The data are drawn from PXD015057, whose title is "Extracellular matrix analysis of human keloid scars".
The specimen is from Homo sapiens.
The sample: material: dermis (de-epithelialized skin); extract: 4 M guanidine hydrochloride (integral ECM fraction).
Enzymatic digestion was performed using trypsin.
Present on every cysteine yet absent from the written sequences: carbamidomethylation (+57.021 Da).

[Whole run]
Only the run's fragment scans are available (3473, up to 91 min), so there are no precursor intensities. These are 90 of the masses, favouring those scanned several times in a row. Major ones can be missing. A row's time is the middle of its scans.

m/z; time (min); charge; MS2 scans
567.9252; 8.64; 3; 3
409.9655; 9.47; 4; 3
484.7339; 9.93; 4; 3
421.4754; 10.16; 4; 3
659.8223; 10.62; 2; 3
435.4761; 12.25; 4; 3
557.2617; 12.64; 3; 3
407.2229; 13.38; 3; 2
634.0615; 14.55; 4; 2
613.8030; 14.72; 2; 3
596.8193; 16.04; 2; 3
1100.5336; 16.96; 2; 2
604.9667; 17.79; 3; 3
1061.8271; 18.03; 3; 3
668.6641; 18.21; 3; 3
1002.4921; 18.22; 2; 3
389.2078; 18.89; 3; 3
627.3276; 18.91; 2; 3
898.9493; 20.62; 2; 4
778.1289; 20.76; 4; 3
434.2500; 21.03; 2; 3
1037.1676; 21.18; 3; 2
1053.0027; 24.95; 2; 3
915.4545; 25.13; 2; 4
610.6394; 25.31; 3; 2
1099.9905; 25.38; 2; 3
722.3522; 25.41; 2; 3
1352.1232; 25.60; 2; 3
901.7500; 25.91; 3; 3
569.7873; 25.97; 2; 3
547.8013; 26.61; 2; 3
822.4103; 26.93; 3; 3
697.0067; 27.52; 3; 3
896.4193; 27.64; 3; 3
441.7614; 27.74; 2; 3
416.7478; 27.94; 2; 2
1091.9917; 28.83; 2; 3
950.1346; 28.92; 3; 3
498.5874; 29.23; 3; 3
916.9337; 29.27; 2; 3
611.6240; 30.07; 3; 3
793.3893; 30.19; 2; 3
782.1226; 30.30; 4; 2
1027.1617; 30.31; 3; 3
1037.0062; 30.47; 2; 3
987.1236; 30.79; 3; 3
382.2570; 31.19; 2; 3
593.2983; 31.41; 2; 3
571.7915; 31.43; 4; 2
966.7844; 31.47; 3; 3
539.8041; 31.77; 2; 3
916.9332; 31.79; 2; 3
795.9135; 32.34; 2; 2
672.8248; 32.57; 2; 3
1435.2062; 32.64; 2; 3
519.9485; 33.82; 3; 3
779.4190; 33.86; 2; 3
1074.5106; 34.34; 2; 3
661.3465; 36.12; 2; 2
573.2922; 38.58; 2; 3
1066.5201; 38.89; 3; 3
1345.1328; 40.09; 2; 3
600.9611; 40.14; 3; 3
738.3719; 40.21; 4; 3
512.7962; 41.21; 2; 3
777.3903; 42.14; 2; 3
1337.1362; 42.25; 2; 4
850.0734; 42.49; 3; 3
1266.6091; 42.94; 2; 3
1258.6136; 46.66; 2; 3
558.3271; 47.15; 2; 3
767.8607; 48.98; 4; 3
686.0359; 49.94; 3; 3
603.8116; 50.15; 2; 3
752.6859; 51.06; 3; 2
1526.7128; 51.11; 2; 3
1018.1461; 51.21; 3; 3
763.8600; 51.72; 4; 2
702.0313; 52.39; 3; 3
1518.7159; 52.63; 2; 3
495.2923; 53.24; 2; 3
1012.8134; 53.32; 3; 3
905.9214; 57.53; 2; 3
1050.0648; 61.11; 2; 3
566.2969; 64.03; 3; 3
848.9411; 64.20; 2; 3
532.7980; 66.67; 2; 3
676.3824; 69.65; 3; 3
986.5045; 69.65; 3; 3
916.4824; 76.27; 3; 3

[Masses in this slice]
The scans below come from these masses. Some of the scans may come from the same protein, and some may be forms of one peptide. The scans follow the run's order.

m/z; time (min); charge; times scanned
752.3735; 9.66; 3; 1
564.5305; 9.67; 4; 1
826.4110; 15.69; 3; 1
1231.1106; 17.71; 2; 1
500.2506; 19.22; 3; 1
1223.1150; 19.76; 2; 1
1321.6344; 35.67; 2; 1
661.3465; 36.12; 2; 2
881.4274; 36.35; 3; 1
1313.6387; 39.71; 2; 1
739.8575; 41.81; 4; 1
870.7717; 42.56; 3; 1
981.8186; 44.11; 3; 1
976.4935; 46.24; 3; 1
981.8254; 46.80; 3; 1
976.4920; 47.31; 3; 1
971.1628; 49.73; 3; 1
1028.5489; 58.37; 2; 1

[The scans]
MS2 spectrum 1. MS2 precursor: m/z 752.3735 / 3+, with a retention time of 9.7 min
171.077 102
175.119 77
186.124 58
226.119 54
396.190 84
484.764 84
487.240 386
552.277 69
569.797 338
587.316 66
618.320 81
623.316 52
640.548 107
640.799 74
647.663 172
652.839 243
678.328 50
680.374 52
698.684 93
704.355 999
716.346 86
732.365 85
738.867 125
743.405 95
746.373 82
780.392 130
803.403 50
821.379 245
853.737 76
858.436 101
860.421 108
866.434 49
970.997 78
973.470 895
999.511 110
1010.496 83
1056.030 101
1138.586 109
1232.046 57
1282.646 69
Putative peptide: GSP(+15.99)GPQGVKGESGKP(+15.99)GANGLSGER
Match confidence: high
Source protein: Collagen alpha-1(III) chain (COL3A1, P02461)
Fragment matches:
mz,ion
704.355,y22 3+
973.470,y10
487.240,y10 2+
780.392,y16 2+
999.511,y21 2+
860.421,y9
171.077,int(P(+15.99)G)
1056.030,y22 2+
858.436,y18 2+
716.346,y15 2+
732.365,y7
396.190,int(P(+15.99)GPQ)
1010.496,b11
746.373,precursor-H2O 3+
618.320,y6
970.997,y20 2+
175.119,y1
1282.646,b14
552.277,int(P(+15.99)GPQGV)
186.124,int(KG)
226.119,int(PQ)
623.316,y13 2+
678.328,b8-H2O
803.403,y8

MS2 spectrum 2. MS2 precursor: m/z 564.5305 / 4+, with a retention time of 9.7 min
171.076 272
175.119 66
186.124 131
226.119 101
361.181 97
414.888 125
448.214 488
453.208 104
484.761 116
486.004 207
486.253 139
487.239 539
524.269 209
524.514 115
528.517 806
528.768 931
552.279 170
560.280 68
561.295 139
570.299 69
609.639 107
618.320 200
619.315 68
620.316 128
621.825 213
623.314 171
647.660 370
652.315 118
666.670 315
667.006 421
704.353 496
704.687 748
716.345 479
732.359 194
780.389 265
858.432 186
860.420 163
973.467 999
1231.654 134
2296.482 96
The same neutral mass as scan 1, in a different charge state and at about the same time. The peaks in common include scan 1's y9, y10, y10 2+, y13 2+, y15 2+, y16 2+, y18 2+ and y22 3+.
Putative peptide: GSP(+15.99)GPQGVKGESGKP(+15.99)GANGLSGER
Match confidence: moderate
Source protein: Collagen alpha-1(III) chain (COL3A1, P02461), if the peptide is right
Fragment matches:
mz,ion
973.467,y10
528.768,y22 4+ M+1
528.517,y22 4+
704.687,y22 3+ M+1
487.239,y10 2+
704.353,y22 3+
448.214,y4
716.345,y15 2+
667.006,y21 3+ M+1
647.660,y20 3+
666.670,y21 3+
171.076,int(P(+15.99)G)
780.389,y16 2+
618.320,y6
732.359,y7
858.432,y18 2+
623.314,y13 2+
552.279,int(P(+15.99)GPQGV)
860.420,y9
561.295,y5
186.124,int(KG)
453.208,int(P(+15.99)GPQG)
226.119,int(PQ)
361.181,y3
560.280,precursor-NH3 4+
175.119,y1

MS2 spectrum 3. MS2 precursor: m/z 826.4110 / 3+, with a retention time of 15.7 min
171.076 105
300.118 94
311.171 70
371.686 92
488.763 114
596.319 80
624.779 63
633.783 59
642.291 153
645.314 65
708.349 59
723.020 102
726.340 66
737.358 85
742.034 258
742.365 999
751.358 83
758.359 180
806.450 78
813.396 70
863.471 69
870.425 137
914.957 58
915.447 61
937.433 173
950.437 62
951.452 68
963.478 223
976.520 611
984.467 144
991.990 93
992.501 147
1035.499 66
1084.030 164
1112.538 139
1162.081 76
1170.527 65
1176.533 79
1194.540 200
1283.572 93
Putative peptide: GPVGPSGPP(+15.99)GKDGTSGHP(+15.99)GPIGPP(+15.99)GPR
Match confidence: very low
Source protein: Collagen alpha-1(III) chain (COL3A1, P02461), if the peptide is right
Fragment matches:
mz,ion
976.520,y10
742.034,y24 3+
963.478,y20 2+
1084.030,y23 2+
1112.538,y24 2+
488.763,y10 2+
991.990,y21 2+
751.358,b17 2+
596.319,y6
806.450,y8
1162.081,y25 2+
311.171,b4
863.471,y9
1035.499,y22 2+
645.314,b15-H2O 2+
708.349,y15 2+
914.957,y19 2+

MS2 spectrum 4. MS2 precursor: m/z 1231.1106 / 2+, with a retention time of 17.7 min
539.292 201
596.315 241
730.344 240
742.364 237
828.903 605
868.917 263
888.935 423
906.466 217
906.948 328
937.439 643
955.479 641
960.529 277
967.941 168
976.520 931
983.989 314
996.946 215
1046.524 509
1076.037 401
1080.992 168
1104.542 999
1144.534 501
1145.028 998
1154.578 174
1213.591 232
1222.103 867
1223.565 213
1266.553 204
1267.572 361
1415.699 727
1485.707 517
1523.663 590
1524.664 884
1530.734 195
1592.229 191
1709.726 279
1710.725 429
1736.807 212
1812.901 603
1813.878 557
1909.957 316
Putative peptide: GPVGPSGPPGKDGTSGHP(+15.99)GPIGPP(+15.99)GPR
Match confidence: very low
Source protein: Collagen alpha-1(III) chain (COL3A1, P02461), if the peptide is right
Fragment matches:
mz,ion
1104.542,y24 2+
976.520,y10
1222.103,precursor-H2O 2+
1415.699,y15
955.479,y20 2+
1812.901,y19
1485.707,b17
1046.524,b12
1076.037,y23 2+
906.948,y19 2+
1909.957,y20
983.989,y21 2+
596.315,y6
539.292,y5
1530.734,y16

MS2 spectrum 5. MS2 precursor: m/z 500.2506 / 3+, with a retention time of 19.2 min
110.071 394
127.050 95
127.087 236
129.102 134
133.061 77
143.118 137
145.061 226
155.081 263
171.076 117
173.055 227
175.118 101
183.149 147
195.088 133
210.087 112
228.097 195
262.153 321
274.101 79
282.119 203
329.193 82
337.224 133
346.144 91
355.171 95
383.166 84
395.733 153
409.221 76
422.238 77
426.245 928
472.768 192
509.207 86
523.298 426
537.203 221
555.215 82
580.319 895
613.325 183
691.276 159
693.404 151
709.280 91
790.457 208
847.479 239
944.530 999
Putative peptide: DGTSGHPGPIGPPGPR
Match confidence: very high
Source protein: Collagen alpha-1(III) chain (COL3A1, P02461)
Fragment matches:
mz,ion
944.530,y10
426.245,y4
580.319,y6
523.298,y5
110.071,imm(H)
262.153,y5 2+
155.081,int(PG)
847.479,y9
127.087,int(PG-CO)
173.055,b2
145.061,a2
537.203,b6-H2O
790.457,y8
282.119,int(SGH)
472.768,y10 2+
613.325,y13 2+
691.276,b8-H2O
395.733,y8 2+
693.404,y7
195.088,int(GH)
175.118,y1
346.144,b8-H2O 2+
383.166,int(TSGH)
555.215,b6
329.193,y3
274.101,b3
422.238,int(PGPIG)
409.221,y4-NH3

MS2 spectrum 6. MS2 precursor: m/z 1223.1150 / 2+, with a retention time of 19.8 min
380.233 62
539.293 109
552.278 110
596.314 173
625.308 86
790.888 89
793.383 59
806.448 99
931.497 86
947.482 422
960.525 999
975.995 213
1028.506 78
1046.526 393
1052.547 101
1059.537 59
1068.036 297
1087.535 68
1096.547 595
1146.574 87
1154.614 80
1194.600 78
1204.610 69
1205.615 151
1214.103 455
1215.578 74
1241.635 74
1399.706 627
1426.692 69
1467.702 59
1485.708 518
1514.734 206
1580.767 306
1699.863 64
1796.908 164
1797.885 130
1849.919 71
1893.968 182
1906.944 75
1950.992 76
Putative peptide: GPVGPSGPPGKDGTSGHPGPIGPP(+15.99)GPR
Match confidence: moderate
Source protein: Collagen alpha-1(III) chain (COL3A1, P02461), if the peptide is right
Fragment matches:
mz,ion
960.525,y10
1399.706,y15
1096.547,y24 2+
1485.708,b17
1214.103,precursor-H2O 2+
947.482,y20 2+
1046.526,b12
1068.036,y23 2+
975.995,y21 2+
1514.734,y16
1893.968,y20
596.314,y6
1796.908,y19
552.278,b7
539.293,y5
806.448,y8
931.497,b11
1154.614,y12
1028.506,b12-H2O
1194.600,y26 2+
1950.992,y21
1906.944,b22
1241.635,y13
1849.919,b21
1204.610,b14
1087.535,b25 2+
1699.863,y18
1467.702,b17-H2O

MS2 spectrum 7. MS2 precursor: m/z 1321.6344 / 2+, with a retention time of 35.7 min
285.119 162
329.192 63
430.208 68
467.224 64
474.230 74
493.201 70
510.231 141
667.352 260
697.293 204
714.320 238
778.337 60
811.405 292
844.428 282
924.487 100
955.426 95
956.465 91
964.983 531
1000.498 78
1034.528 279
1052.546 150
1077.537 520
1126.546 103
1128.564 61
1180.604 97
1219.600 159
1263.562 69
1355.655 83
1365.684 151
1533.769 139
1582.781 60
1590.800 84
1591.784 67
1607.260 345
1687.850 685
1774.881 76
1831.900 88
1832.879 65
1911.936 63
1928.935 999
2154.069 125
Putative peptide: GFP(+15.99)GNPGAPGSPGPAGQQGAIGSP(+15.99)GPAGPR
Match confidence: moderate
Source protein: Collagen alpha-1(III) chain (COL3A1, P02461), if the peptide is right
Fragment matches:
mz,ion
1687.850,y19
964.983,y22 2+
1077.537,y25 2+
811.405,y9
844.428,y19 2+
1034.528,y12-H2O
667.352,y7
714.320,b8
697.293,b8-NH3
285.119,int(P(+15.99)GN)
1219.600,y28 2+
1365.684,y15
1052.546,y12
510.231,int(P(+15.99)GNPGA)
1533.769,y17
2154.069,y25
924.487,y10
1180.604,y13
955.426,b11
956.465,y22-NH3 2+
1590.800,y18
1000.498,y23 2+
1774.881,y20
467.224,int(PGAPGS)
1911.936,y22-NH3
329.192,y3

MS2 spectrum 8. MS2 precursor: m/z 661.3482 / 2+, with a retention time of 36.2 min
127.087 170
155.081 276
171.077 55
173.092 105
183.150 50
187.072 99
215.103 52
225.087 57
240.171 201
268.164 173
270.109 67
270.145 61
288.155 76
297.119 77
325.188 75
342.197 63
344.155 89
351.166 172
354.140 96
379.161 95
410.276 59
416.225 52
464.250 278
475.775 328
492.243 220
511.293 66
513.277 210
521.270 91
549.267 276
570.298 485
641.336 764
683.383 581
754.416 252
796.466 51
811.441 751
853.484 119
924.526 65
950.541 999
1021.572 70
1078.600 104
Putative peptide: GEGGAPGLPGIAGP(+15.99)R
Match confidence: low
Other candidates: GEGGAPGLP(+15.99)GIAGPR (very low)
Source protein: Collagen alpha-1(III) chain (COL3A1, P02461), if the peptide is right
Fragment matches (top candidate):
mz,ion
950.541,y10
683.383,y7
475.775,y10 2+
268.164,int(PGL)
853.484,y9
1078.600,y12
187.072,b2
354.140,b5-H2O
325.188,int(GLPG)
1021.572,y11
511.293,y11 2+
342.197,y7 2+
416.225,y4
796.466,y8

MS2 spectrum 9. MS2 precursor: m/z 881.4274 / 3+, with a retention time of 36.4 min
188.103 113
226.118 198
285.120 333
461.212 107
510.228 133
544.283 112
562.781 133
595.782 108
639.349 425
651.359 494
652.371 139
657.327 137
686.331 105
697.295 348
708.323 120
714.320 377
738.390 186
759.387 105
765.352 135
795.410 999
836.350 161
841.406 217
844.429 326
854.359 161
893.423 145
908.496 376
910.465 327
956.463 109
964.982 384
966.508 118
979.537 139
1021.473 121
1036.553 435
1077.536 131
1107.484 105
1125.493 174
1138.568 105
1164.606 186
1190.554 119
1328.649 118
Putative peptide: GFP(+15.99)GNPGAPGSP(+15.99)GPAGQQGAIGSPGPAGPR
Match confidence: very low
Other candidates: GFPGNP(+15.99)GAPGSP(+15.99)GPAGQQGAIGSPGPAGPR (very low)
Source protein: Collagen alpha-1(III) chain (COL3A1, P02461), if the peptide is right
Fragment matches (top candidate):
mz,ion
795.410,y9
651.359,y7
1036.553,y12
964.982,y22 2+
714.320,b8
908.496,y10
697.295,b8-NH3
285.120,int(P(+15.99)GN)
844.429,y19 2+
226.118,int(PGA)
738.390,y8
1164.606,y13
1125.493,b13
979.537,y11
510.228,int(P(+15.99)GNPGA)
1077.536,y25 2+
956.463,y22-NH3 2+
1107.484,b13-H2O
759.387,y17 2+

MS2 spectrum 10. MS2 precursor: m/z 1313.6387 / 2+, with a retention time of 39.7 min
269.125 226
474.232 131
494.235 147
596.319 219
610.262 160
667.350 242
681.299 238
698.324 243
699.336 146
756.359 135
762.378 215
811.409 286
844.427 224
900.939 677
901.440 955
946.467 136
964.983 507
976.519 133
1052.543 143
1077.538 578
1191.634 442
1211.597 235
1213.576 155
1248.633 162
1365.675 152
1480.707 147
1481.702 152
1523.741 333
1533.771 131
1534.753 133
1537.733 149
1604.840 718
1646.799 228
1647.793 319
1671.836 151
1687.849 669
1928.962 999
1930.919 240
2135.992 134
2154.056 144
Putative peptide: GFPGNPGAPGSPGPAGQQGAIGSP(+15.99)GPAGPR
Match confidence: very low
Source protein: Collagen alpha-1(III) chain (COL3A1, P02461), if the peptide is right
Fragment matches:
mz,ion
1928.962,y22
1687.849,y19
1077.538,y25 2+
964.983,y22 2+
811.409,y9
698.324,b8
667.350,y7
681.299,b8-NH3
1211.597,y28 2+
269.125,int(PGN)
844.427,y19 2+
610.262,b7-NH3
1365.675,y15
494.235,int(PGNPGA)
2154.056,y25
1052.543,y12
1533.771,y17

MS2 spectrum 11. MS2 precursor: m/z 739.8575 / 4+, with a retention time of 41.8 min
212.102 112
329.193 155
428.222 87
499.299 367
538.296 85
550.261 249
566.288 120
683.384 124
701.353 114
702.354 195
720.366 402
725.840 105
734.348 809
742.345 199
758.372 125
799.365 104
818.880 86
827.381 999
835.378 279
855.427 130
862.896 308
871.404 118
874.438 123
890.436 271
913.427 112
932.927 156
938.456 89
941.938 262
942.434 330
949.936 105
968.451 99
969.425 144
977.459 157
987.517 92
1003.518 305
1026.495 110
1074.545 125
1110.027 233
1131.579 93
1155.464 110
Putative peptide: no peptide assigned

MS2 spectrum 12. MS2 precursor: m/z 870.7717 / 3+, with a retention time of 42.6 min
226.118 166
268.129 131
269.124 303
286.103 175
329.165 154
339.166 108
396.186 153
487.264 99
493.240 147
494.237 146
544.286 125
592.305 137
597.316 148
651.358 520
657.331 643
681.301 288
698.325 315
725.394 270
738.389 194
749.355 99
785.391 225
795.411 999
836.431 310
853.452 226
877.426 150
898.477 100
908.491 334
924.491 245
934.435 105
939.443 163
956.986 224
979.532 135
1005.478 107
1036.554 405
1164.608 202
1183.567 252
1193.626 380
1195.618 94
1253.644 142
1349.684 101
Putative peptide: GFPGNPGAPGSPGPAGQQGAIGSPGPAGPR
Match confidence: high
Source protein: Collagen alpha-1(III) chain (COL3A1, P02461)
Fragment matches:
mz,ion
795.411,y9
651.358,y7
1036.554,y12
908.491,y10
698.325,b8
836.431,y19 2+
269.124,int(PGN)
681.301,b8-NH3
956.986,y22 2+
1164.608,y13
738.389,y8
226.118,int(PGA)
396.186,int(PGSPG)
493.240,int(PGSPGP)
494.237,int(PGNPGA)
979.532,y11
339.166,int(PGSP)
1349.684,y15

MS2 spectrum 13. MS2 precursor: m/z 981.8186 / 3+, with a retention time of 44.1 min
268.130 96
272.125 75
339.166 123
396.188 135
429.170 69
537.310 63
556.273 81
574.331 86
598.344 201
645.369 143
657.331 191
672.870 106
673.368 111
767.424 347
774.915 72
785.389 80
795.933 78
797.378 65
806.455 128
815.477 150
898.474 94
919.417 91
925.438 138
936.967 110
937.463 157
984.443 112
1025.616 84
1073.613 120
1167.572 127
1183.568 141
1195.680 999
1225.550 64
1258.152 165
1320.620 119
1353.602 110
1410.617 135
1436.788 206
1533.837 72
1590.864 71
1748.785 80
Putative peptide: GDAGQPGEKGSP(+15.99)GAQGPP(+15.99)GAP(+15.99)GPLGIAGITGAR
Match confidence: very low
Source protein: Collagen alpha-1(III) chain (COL3A1, P02461), if the peptide is right
Fragment matches:
mz,ion
1195.680,y13
767.424,y17 2+
1436.788,y16
598.344,y13 2+
1258.152,y28 2+
815.477,y9
645.369,y7
1410.617,b16
396.188,int(QGPP(+15.99))
339.166,int(PP(+15.99)GA)
984.443,b11
1353.602,b15
268.130,int(GPP(+15.99))
574.331,y6
1025.616,y11
556.273,int(PGEKGS)
1748.785,b20
795.933,y18 2+
1533.837,y17
1590.864,y18
429.170,b5
1225.550,b14

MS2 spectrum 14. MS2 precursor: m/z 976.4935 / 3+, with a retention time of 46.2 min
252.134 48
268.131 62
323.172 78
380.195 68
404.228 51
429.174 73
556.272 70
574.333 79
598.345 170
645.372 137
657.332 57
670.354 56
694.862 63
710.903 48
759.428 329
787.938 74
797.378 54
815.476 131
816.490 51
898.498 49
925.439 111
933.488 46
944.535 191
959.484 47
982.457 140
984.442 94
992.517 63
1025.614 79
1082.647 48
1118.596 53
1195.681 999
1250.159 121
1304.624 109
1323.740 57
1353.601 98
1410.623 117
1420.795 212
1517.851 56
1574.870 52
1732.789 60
Putative peptide: GDAGQPGEKGSP(+15.99)GAQGPPGAP(+15.99)GPLGIAGITGAR
Match confidence: very low
Source protein: Collagen alpha-1(III) chain (COL3A1, P02461), if the peptide is right
Fragment matches:
mz,ion
1195.681,y13
759.428,y17 2+
1420.795,y16
598.345,y13 2+
645.372,y7
815.476,y9
1250.159,y28 2+
1410.623,b16
1353.601,b15
984.442,b11
1025.614,y11
574.333,y6
323.172,int(PPGA)
787.938,y18 2+
429.174,b5
556.272,int(PGEKGS)
380.195,int(QGPP)
268.131,int(P(+15.99)GP)
1732.789,b20
1323.740,y15
1517.851,y17
1574.870,y18
404.228,y4
710.903,y16 2+
252.134,int(GPP)

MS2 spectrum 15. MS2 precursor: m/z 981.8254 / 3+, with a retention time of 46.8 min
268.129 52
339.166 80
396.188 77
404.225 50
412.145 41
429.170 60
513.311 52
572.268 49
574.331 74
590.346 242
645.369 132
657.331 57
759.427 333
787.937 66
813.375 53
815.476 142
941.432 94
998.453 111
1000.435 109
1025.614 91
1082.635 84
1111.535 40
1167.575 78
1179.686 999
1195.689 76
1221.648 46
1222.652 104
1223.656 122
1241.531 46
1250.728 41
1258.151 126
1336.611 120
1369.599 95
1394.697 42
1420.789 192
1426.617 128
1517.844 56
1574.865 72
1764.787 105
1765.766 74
Putative peptide: GDAGQP(+15.99)GEKGSP(+15.99)GAQGPP(+15.99)GAPGPLGIAGITGAR
Match confidence: very low
Source protein: Collagen alpha-1(III) chain (COL3A1, P02461), if the peptide is right
Fragment matches:
mz,ion
1179.686,y13
759.427,y17 2+
590.346,y13 2+
1420.789,y16
815.476,y9
645.369,y7
1426.617,b16
1258.151,y28 2+
1000.435,b11
1764.787,b20
1369.599,b15
1025.614,y11
1082.635,y12
339.166,int(PP(+15.99)GA)
396.188,int(QGPP(+15.99))
574.331,y6
1574.865,y18
787.937,y18 2+
429.170,b5
1517.844,y17
513.311,y11 2+
268.129,int(GPP(+15.99))
404.225,y4
572.268,int(P(+15.99)GEKGS)
1241.531,b14
412.145,b5-NH3
1250.728,y14

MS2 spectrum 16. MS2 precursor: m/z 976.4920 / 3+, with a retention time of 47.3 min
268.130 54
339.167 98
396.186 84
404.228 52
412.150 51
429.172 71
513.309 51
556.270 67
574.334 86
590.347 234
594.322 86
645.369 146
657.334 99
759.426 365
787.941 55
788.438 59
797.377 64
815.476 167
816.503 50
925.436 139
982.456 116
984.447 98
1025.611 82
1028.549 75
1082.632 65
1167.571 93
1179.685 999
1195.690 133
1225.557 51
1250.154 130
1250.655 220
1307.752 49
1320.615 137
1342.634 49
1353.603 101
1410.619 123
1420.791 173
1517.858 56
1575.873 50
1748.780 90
Putative peptide: GDAGQPGEKGSP(+15.99)GAQGPP(+15.99)GAPGPLGIAGITGAR
Match confidence: very low
Source protein: Collagen alpha-1(III) chain (COL3A1, P02461), if the peptide is right
Fragment matches:
mz,ion
1179.685,y13
759.426,y17 2+
590.347,y13 2+
1250.655,y28 2+ M+1
1420.791,y16
815.476,y9
645.369,y7
1250.154,y28 2+
1410.619,b16
1353.603,b15
339.167,int(PP(+15.99)GA)
984.447,b11
1748.780,b20
574.334,y6
396.186,int(QGPP(+15.99))
1025.611,y11
429.172,b5
556.270,int(PGEKGS)
1082.632,y12
788.438,y18 2+ M+1
1517.858,y17
787.941,y18 2+
268.130,int(GPP(+15.99))
404.228,y4
412.150,b5-NH3
1225.557,b14
513.309,y11 2+
1307.752,y15

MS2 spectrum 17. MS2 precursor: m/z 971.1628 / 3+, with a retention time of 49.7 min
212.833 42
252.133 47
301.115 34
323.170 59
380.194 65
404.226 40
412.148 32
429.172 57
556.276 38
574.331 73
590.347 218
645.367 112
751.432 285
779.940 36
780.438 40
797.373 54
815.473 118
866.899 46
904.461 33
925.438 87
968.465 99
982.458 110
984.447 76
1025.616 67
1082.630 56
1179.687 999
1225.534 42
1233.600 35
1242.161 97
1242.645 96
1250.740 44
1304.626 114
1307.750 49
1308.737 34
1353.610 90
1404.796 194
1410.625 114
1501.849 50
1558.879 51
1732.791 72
Putative peptide: GDAGQPGEKGSP(+15.99)GAQGPPGAPGPLGIAGITGAR
Match confidence: moderate
Other candidates: GDAGQP(+15.99)GEKGSPGAQGPPGAPGPLGIAGITGAR (very low)
Source protein: Collagen alpha-1(III) chain (COL3A1, P02461), if the peptide is right
Fragment matches (top candidate):
mz,ion
1179.687,y13
751.432,y17 2+
590.347,y13 2+
1404.796,y16
815.473,y9
1410.625,b16
645.367,y7
1242.161,y28 2+
1353.610,b15
984.447,b11
574.331,y6
1732.791,b20
1025.616,y11
380.194,int(QGPP)
323.170,int(PPGA)
429.172,b5
1082.630,y12
1558.879,y18
1501.849,y17
1307.750,y15
252.133,int(GPP)
866.899,b20 2+
1250.740,y14
1225.534,b14
780.438,y18 2+ M+1
404.226,y4
556.276,int(PGEKGS)
779.940,y18 2+
301.115,b4
412.148,b5-NH3

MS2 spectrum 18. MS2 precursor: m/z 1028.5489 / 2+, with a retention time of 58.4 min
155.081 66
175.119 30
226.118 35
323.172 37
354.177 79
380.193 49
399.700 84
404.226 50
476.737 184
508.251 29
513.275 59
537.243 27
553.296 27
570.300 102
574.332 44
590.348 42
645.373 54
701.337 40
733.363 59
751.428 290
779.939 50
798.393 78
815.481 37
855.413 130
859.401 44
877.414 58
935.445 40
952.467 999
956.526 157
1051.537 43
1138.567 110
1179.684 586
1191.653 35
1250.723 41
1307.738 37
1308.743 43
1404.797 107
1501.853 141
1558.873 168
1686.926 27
Putative peptide: GSPGAQGPPGAPGPLGIAGITGAR
Match confidence: very high
Source protein: Collagen alpha-1(III) chain (COL3A1, P02461)
Fragment matches:
mz,ion
1179.684,y13
751.428,y17 2+
1558.873,y18
956.526,y22 2+
1501.853,y17
1404.797,y16
354.177,int(PGAQ)
155.081,int(PG)
877.414,b11
645.373,y7
779.939,y18 2+
404.226,y4
380.193,int(QGPP)
574.332,y6
859.401,b11-H2O
1308.743,y15 M+1
590.348,y13 2+
1250.723,y14
1307.738,y15
815.481,y9
323.172,int(PPGA)
226.118,int(PGA)
175.119,y1
508.251,int(PGAQGP)
1686.926,y19
537.243,b7-H2O

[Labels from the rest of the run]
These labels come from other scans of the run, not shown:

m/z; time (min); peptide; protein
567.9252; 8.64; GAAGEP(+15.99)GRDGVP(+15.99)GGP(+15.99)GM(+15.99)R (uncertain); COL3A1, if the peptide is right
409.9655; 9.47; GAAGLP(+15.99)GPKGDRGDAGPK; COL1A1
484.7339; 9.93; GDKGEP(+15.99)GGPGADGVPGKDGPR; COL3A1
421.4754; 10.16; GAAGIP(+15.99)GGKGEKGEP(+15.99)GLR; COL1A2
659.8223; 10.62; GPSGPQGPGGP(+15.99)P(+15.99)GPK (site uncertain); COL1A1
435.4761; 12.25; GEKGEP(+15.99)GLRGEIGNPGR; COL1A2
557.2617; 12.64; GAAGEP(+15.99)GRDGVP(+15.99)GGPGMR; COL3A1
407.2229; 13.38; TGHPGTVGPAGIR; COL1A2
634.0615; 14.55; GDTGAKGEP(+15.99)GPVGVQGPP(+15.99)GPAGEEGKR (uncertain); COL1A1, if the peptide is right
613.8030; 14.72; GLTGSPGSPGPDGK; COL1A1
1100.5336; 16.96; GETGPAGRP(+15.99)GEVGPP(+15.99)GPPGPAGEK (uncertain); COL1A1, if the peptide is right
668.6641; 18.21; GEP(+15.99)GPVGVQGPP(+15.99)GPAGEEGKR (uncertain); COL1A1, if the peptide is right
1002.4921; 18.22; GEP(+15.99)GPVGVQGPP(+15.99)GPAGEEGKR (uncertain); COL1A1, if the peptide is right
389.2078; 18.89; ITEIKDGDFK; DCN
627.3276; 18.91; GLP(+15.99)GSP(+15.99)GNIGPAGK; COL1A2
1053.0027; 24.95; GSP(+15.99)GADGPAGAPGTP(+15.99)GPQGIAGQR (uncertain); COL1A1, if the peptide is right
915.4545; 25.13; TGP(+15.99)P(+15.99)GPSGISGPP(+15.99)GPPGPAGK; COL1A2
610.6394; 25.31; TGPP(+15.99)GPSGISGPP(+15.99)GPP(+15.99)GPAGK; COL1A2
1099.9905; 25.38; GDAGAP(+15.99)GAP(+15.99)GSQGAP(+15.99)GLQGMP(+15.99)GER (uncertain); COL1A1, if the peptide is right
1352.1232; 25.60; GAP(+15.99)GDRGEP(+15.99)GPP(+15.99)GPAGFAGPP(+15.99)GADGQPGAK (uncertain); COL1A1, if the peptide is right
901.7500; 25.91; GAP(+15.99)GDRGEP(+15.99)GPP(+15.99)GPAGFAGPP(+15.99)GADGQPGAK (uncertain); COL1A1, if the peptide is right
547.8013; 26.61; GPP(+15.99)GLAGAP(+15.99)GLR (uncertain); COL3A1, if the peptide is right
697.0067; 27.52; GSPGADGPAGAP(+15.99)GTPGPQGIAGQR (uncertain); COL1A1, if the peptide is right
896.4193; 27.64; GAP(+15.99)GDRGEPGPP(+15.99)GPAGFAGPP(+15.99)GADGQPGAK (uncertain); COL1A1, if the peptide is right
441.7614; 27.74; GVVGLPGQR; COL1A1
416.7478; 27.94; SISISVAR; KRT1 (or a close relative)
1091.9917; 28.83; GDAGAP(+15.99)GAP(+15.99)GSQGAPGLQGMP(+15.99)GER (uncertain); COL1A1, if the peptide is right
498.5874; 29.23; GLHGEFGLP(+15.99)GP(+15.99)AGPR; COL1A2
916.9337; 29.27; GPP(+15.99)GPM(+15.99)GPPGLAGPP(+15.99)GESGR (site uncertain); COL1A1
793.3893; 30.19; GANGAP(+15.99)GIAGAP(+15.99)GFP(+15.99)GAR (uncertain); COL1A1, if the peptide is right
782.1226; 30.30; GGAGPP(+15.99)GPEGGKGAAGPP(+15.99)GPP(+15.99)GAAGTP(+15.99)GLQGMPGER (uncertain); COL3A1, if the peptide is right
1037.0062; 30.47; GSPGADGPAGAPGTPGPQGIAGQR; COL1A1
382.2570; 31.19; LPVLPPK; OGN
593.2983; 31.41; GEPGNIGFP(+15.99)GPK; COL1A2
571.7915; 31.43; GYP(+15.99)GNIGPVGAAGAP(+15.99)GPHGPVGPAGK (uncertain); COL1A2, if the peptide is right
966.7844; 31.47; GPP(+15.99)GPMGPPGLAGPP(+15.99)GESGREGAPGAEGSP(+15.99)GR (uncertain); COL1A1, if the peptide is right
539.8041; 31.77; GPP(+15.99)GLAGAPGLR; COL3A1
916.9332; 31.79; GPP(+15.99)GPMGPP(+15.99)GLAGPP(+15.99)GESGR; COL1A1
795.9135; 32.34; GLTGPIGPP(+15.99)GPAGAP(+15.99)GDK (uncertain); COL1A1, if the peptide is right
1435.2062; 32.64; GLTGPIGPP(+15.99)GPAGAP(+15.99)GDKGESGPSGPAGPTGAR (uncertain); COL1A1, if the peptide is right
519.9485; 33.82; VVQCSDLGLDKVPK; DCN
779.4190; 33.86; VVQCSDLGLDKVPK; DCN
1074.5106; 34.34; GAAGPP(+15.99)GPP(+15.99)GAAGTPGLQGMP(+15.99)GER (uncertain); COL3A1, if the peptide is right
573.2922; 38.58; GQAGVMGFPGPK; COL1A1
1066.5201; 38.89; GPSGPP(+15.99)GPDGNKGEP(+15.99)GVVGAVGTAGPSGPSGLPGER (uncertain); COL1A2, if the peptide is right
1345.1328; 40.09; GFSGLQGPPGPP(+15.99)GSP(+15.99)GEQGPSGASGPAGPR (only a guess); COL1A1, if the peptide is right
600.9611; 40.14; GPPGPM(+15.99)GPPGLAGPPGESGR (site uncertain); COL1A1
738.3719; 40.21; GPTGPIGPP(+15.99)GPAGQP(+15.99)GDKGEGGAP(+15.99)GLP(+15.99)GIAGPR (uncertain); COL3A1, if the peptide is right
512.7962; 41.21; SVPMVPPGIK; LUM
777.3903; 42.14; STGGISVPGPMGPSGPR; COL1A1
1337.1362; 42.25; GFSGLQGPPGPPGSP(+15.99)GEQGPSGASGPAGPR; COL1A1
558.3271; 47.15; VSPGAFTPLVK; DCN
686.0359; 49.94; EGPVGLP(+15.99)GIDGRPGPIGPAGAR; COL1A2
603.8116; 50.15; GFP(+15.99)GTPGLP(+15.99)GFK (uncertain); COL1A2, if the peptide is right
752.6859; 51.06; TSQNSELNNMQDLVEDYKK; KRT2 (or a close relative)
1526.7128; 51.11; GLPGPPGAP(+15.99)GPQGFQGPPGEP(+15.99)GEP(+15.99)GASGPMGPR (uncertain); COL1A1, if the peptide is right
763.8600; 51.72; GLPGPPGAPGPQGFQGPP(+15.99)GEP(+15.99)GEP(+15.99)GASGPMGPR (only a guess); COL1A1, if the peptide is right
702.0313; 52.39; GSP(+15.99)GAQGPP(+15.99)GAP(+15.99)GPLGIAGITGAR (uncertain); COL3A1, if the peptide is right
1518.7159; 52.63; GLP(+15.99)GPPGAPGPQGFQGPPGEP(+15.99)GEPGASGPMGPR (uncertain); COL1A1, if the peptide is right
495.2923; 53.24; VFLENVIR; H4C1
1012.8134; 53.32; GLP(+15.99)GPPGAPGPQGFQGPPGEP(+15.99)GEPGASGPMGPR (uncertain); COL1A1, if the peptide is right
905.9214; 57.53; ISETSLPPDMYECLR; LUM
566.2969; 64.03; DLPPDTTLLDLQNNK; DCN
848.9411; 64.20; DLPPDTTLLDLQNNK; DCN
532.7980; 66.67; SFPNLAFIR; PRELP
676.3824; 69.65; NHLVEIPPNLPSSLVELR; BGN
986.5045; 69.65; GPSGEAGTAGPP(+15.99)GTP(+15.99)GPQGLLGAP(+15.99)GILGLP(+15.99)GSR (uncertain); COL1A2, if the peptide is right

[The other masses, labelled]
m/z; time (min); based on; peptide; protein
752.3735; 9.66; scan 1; GSP(+15.99)GPQGVKGESGKP(+15.99)GANGLSGER; COL3A1
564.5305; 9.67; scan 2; GSP(+15.99)GPQGVKGESGKP(+15.99)GANGLSGER (uncertain); COL3A1, if the peptide is right
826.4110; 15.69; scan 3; GPVGPSGPP(+15.99)GKDGTSGHP(+15.99)GPIGPP(+15.99)GPR (only a guess); COL3A1, if the peptide is right
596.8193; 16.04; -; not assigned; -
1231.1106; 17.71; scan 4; GPVGPSGPPGKDGTSGHP(+15.99)GPIGPP(+15.99)GPR (only a guess); COL3A1, if the peptide is right
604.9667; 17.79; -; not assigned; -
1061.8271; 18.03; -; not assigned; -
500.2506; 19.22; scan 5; DGTSGHPGPIGPPGPR; COL3A1
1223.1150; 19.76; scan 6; GPVGPSGPPGKDGTSGHPGPIGPP(+15.99)GPR (uncertain); COL3A1, if the peptide is right
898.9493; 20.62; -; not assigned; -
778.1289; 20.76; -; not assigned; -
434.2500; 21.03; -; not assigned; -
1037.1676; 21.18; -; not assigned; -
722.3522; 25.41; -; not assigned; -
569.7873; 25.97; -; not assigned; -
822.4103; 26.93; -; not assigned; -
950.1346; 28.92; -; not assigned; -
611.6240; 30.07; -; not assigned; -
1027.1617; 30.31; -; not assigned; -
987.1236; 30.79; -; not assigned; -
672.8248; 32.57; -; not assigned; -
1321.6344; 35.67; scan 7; GFP(+15.99)GNPGAPGSPGPAGQQGAIGSP(+15.99)GPAGPR (uncertain); COL3A1, if the peptide is right
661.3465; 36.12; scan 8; GEGGAPGLPGIAGP(+15.99)R (only a guess); COL3A1, if the peptide is right
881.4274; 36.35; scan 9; GFP(+15.99)GNPGAPGSP(+15.99)GPAGQQGAIGSPGPAGPR (only a guess); COL3A1, if the peptide is right
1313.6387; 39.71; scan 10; GFPGNPGAPGSPGPAGQQGAIGSP(+15.99)GPAGPR (only a guess); COL3A1, if the peptide is right
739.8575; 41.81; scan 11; not assigned; -
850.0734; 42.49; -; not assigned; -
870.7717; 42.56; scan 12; GFPGNPGAPGSPGPAGQQGAIGSPGPAGPR; COL3A1
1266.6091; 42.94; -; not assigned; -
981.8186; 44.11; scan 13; GDAGQPGEKGSP(+15.99)GAQGPP(+15.99)GAP(+15.99)GPLGIAGITGAR (only a guess); COL3A1, if the peptide is right
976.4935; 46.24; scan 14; GDAGQPGEKGSP(+15.99)GAQGPPGAP(+15.99)GPLGIAGITGAR (only a guess); COL3A1, if the peptide is right
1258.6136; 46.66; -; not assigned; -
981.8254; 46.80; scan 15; GDAGQP(+15.99)GEKGSP(+15.99)GAQGPP(+15.99)GAPGPLGIAGITGAR (only a guess); COL3A1, if the peptide is right
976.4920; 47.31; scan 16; GDAGQPGEKGSP(+15.99)GAQGPP(+15.99)GAPGPLGIAGITGAR (only a guess); COL3A1, if the peptide is right
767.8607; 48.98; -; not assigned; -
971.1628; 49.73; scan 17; GDAGQPGEKGSP(+15.99)GAQGPPGAPGPLGIAGITGAR (uncertain); COL3A1, if the peptide is right
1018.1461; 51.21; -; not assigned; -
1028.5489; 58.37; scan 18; GSPGAQGPPGAPGPLGIAGITGAR; COL3A1
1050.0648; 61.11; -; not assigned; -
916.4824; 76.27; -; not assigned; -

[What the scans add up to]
- Scans 1, 5, 12 and 18: 4 peptides of Collagen alpha-1(III) chain (COL3A1, P02461). These scans cover residues 933-956, 969-992, 1110-1139 and 1151-1166 of its 1466 residues. Scans 2, 3, 4, 6, 7, 8, 9, 10, 13, 14, 15, 16 and 17 may belong here too.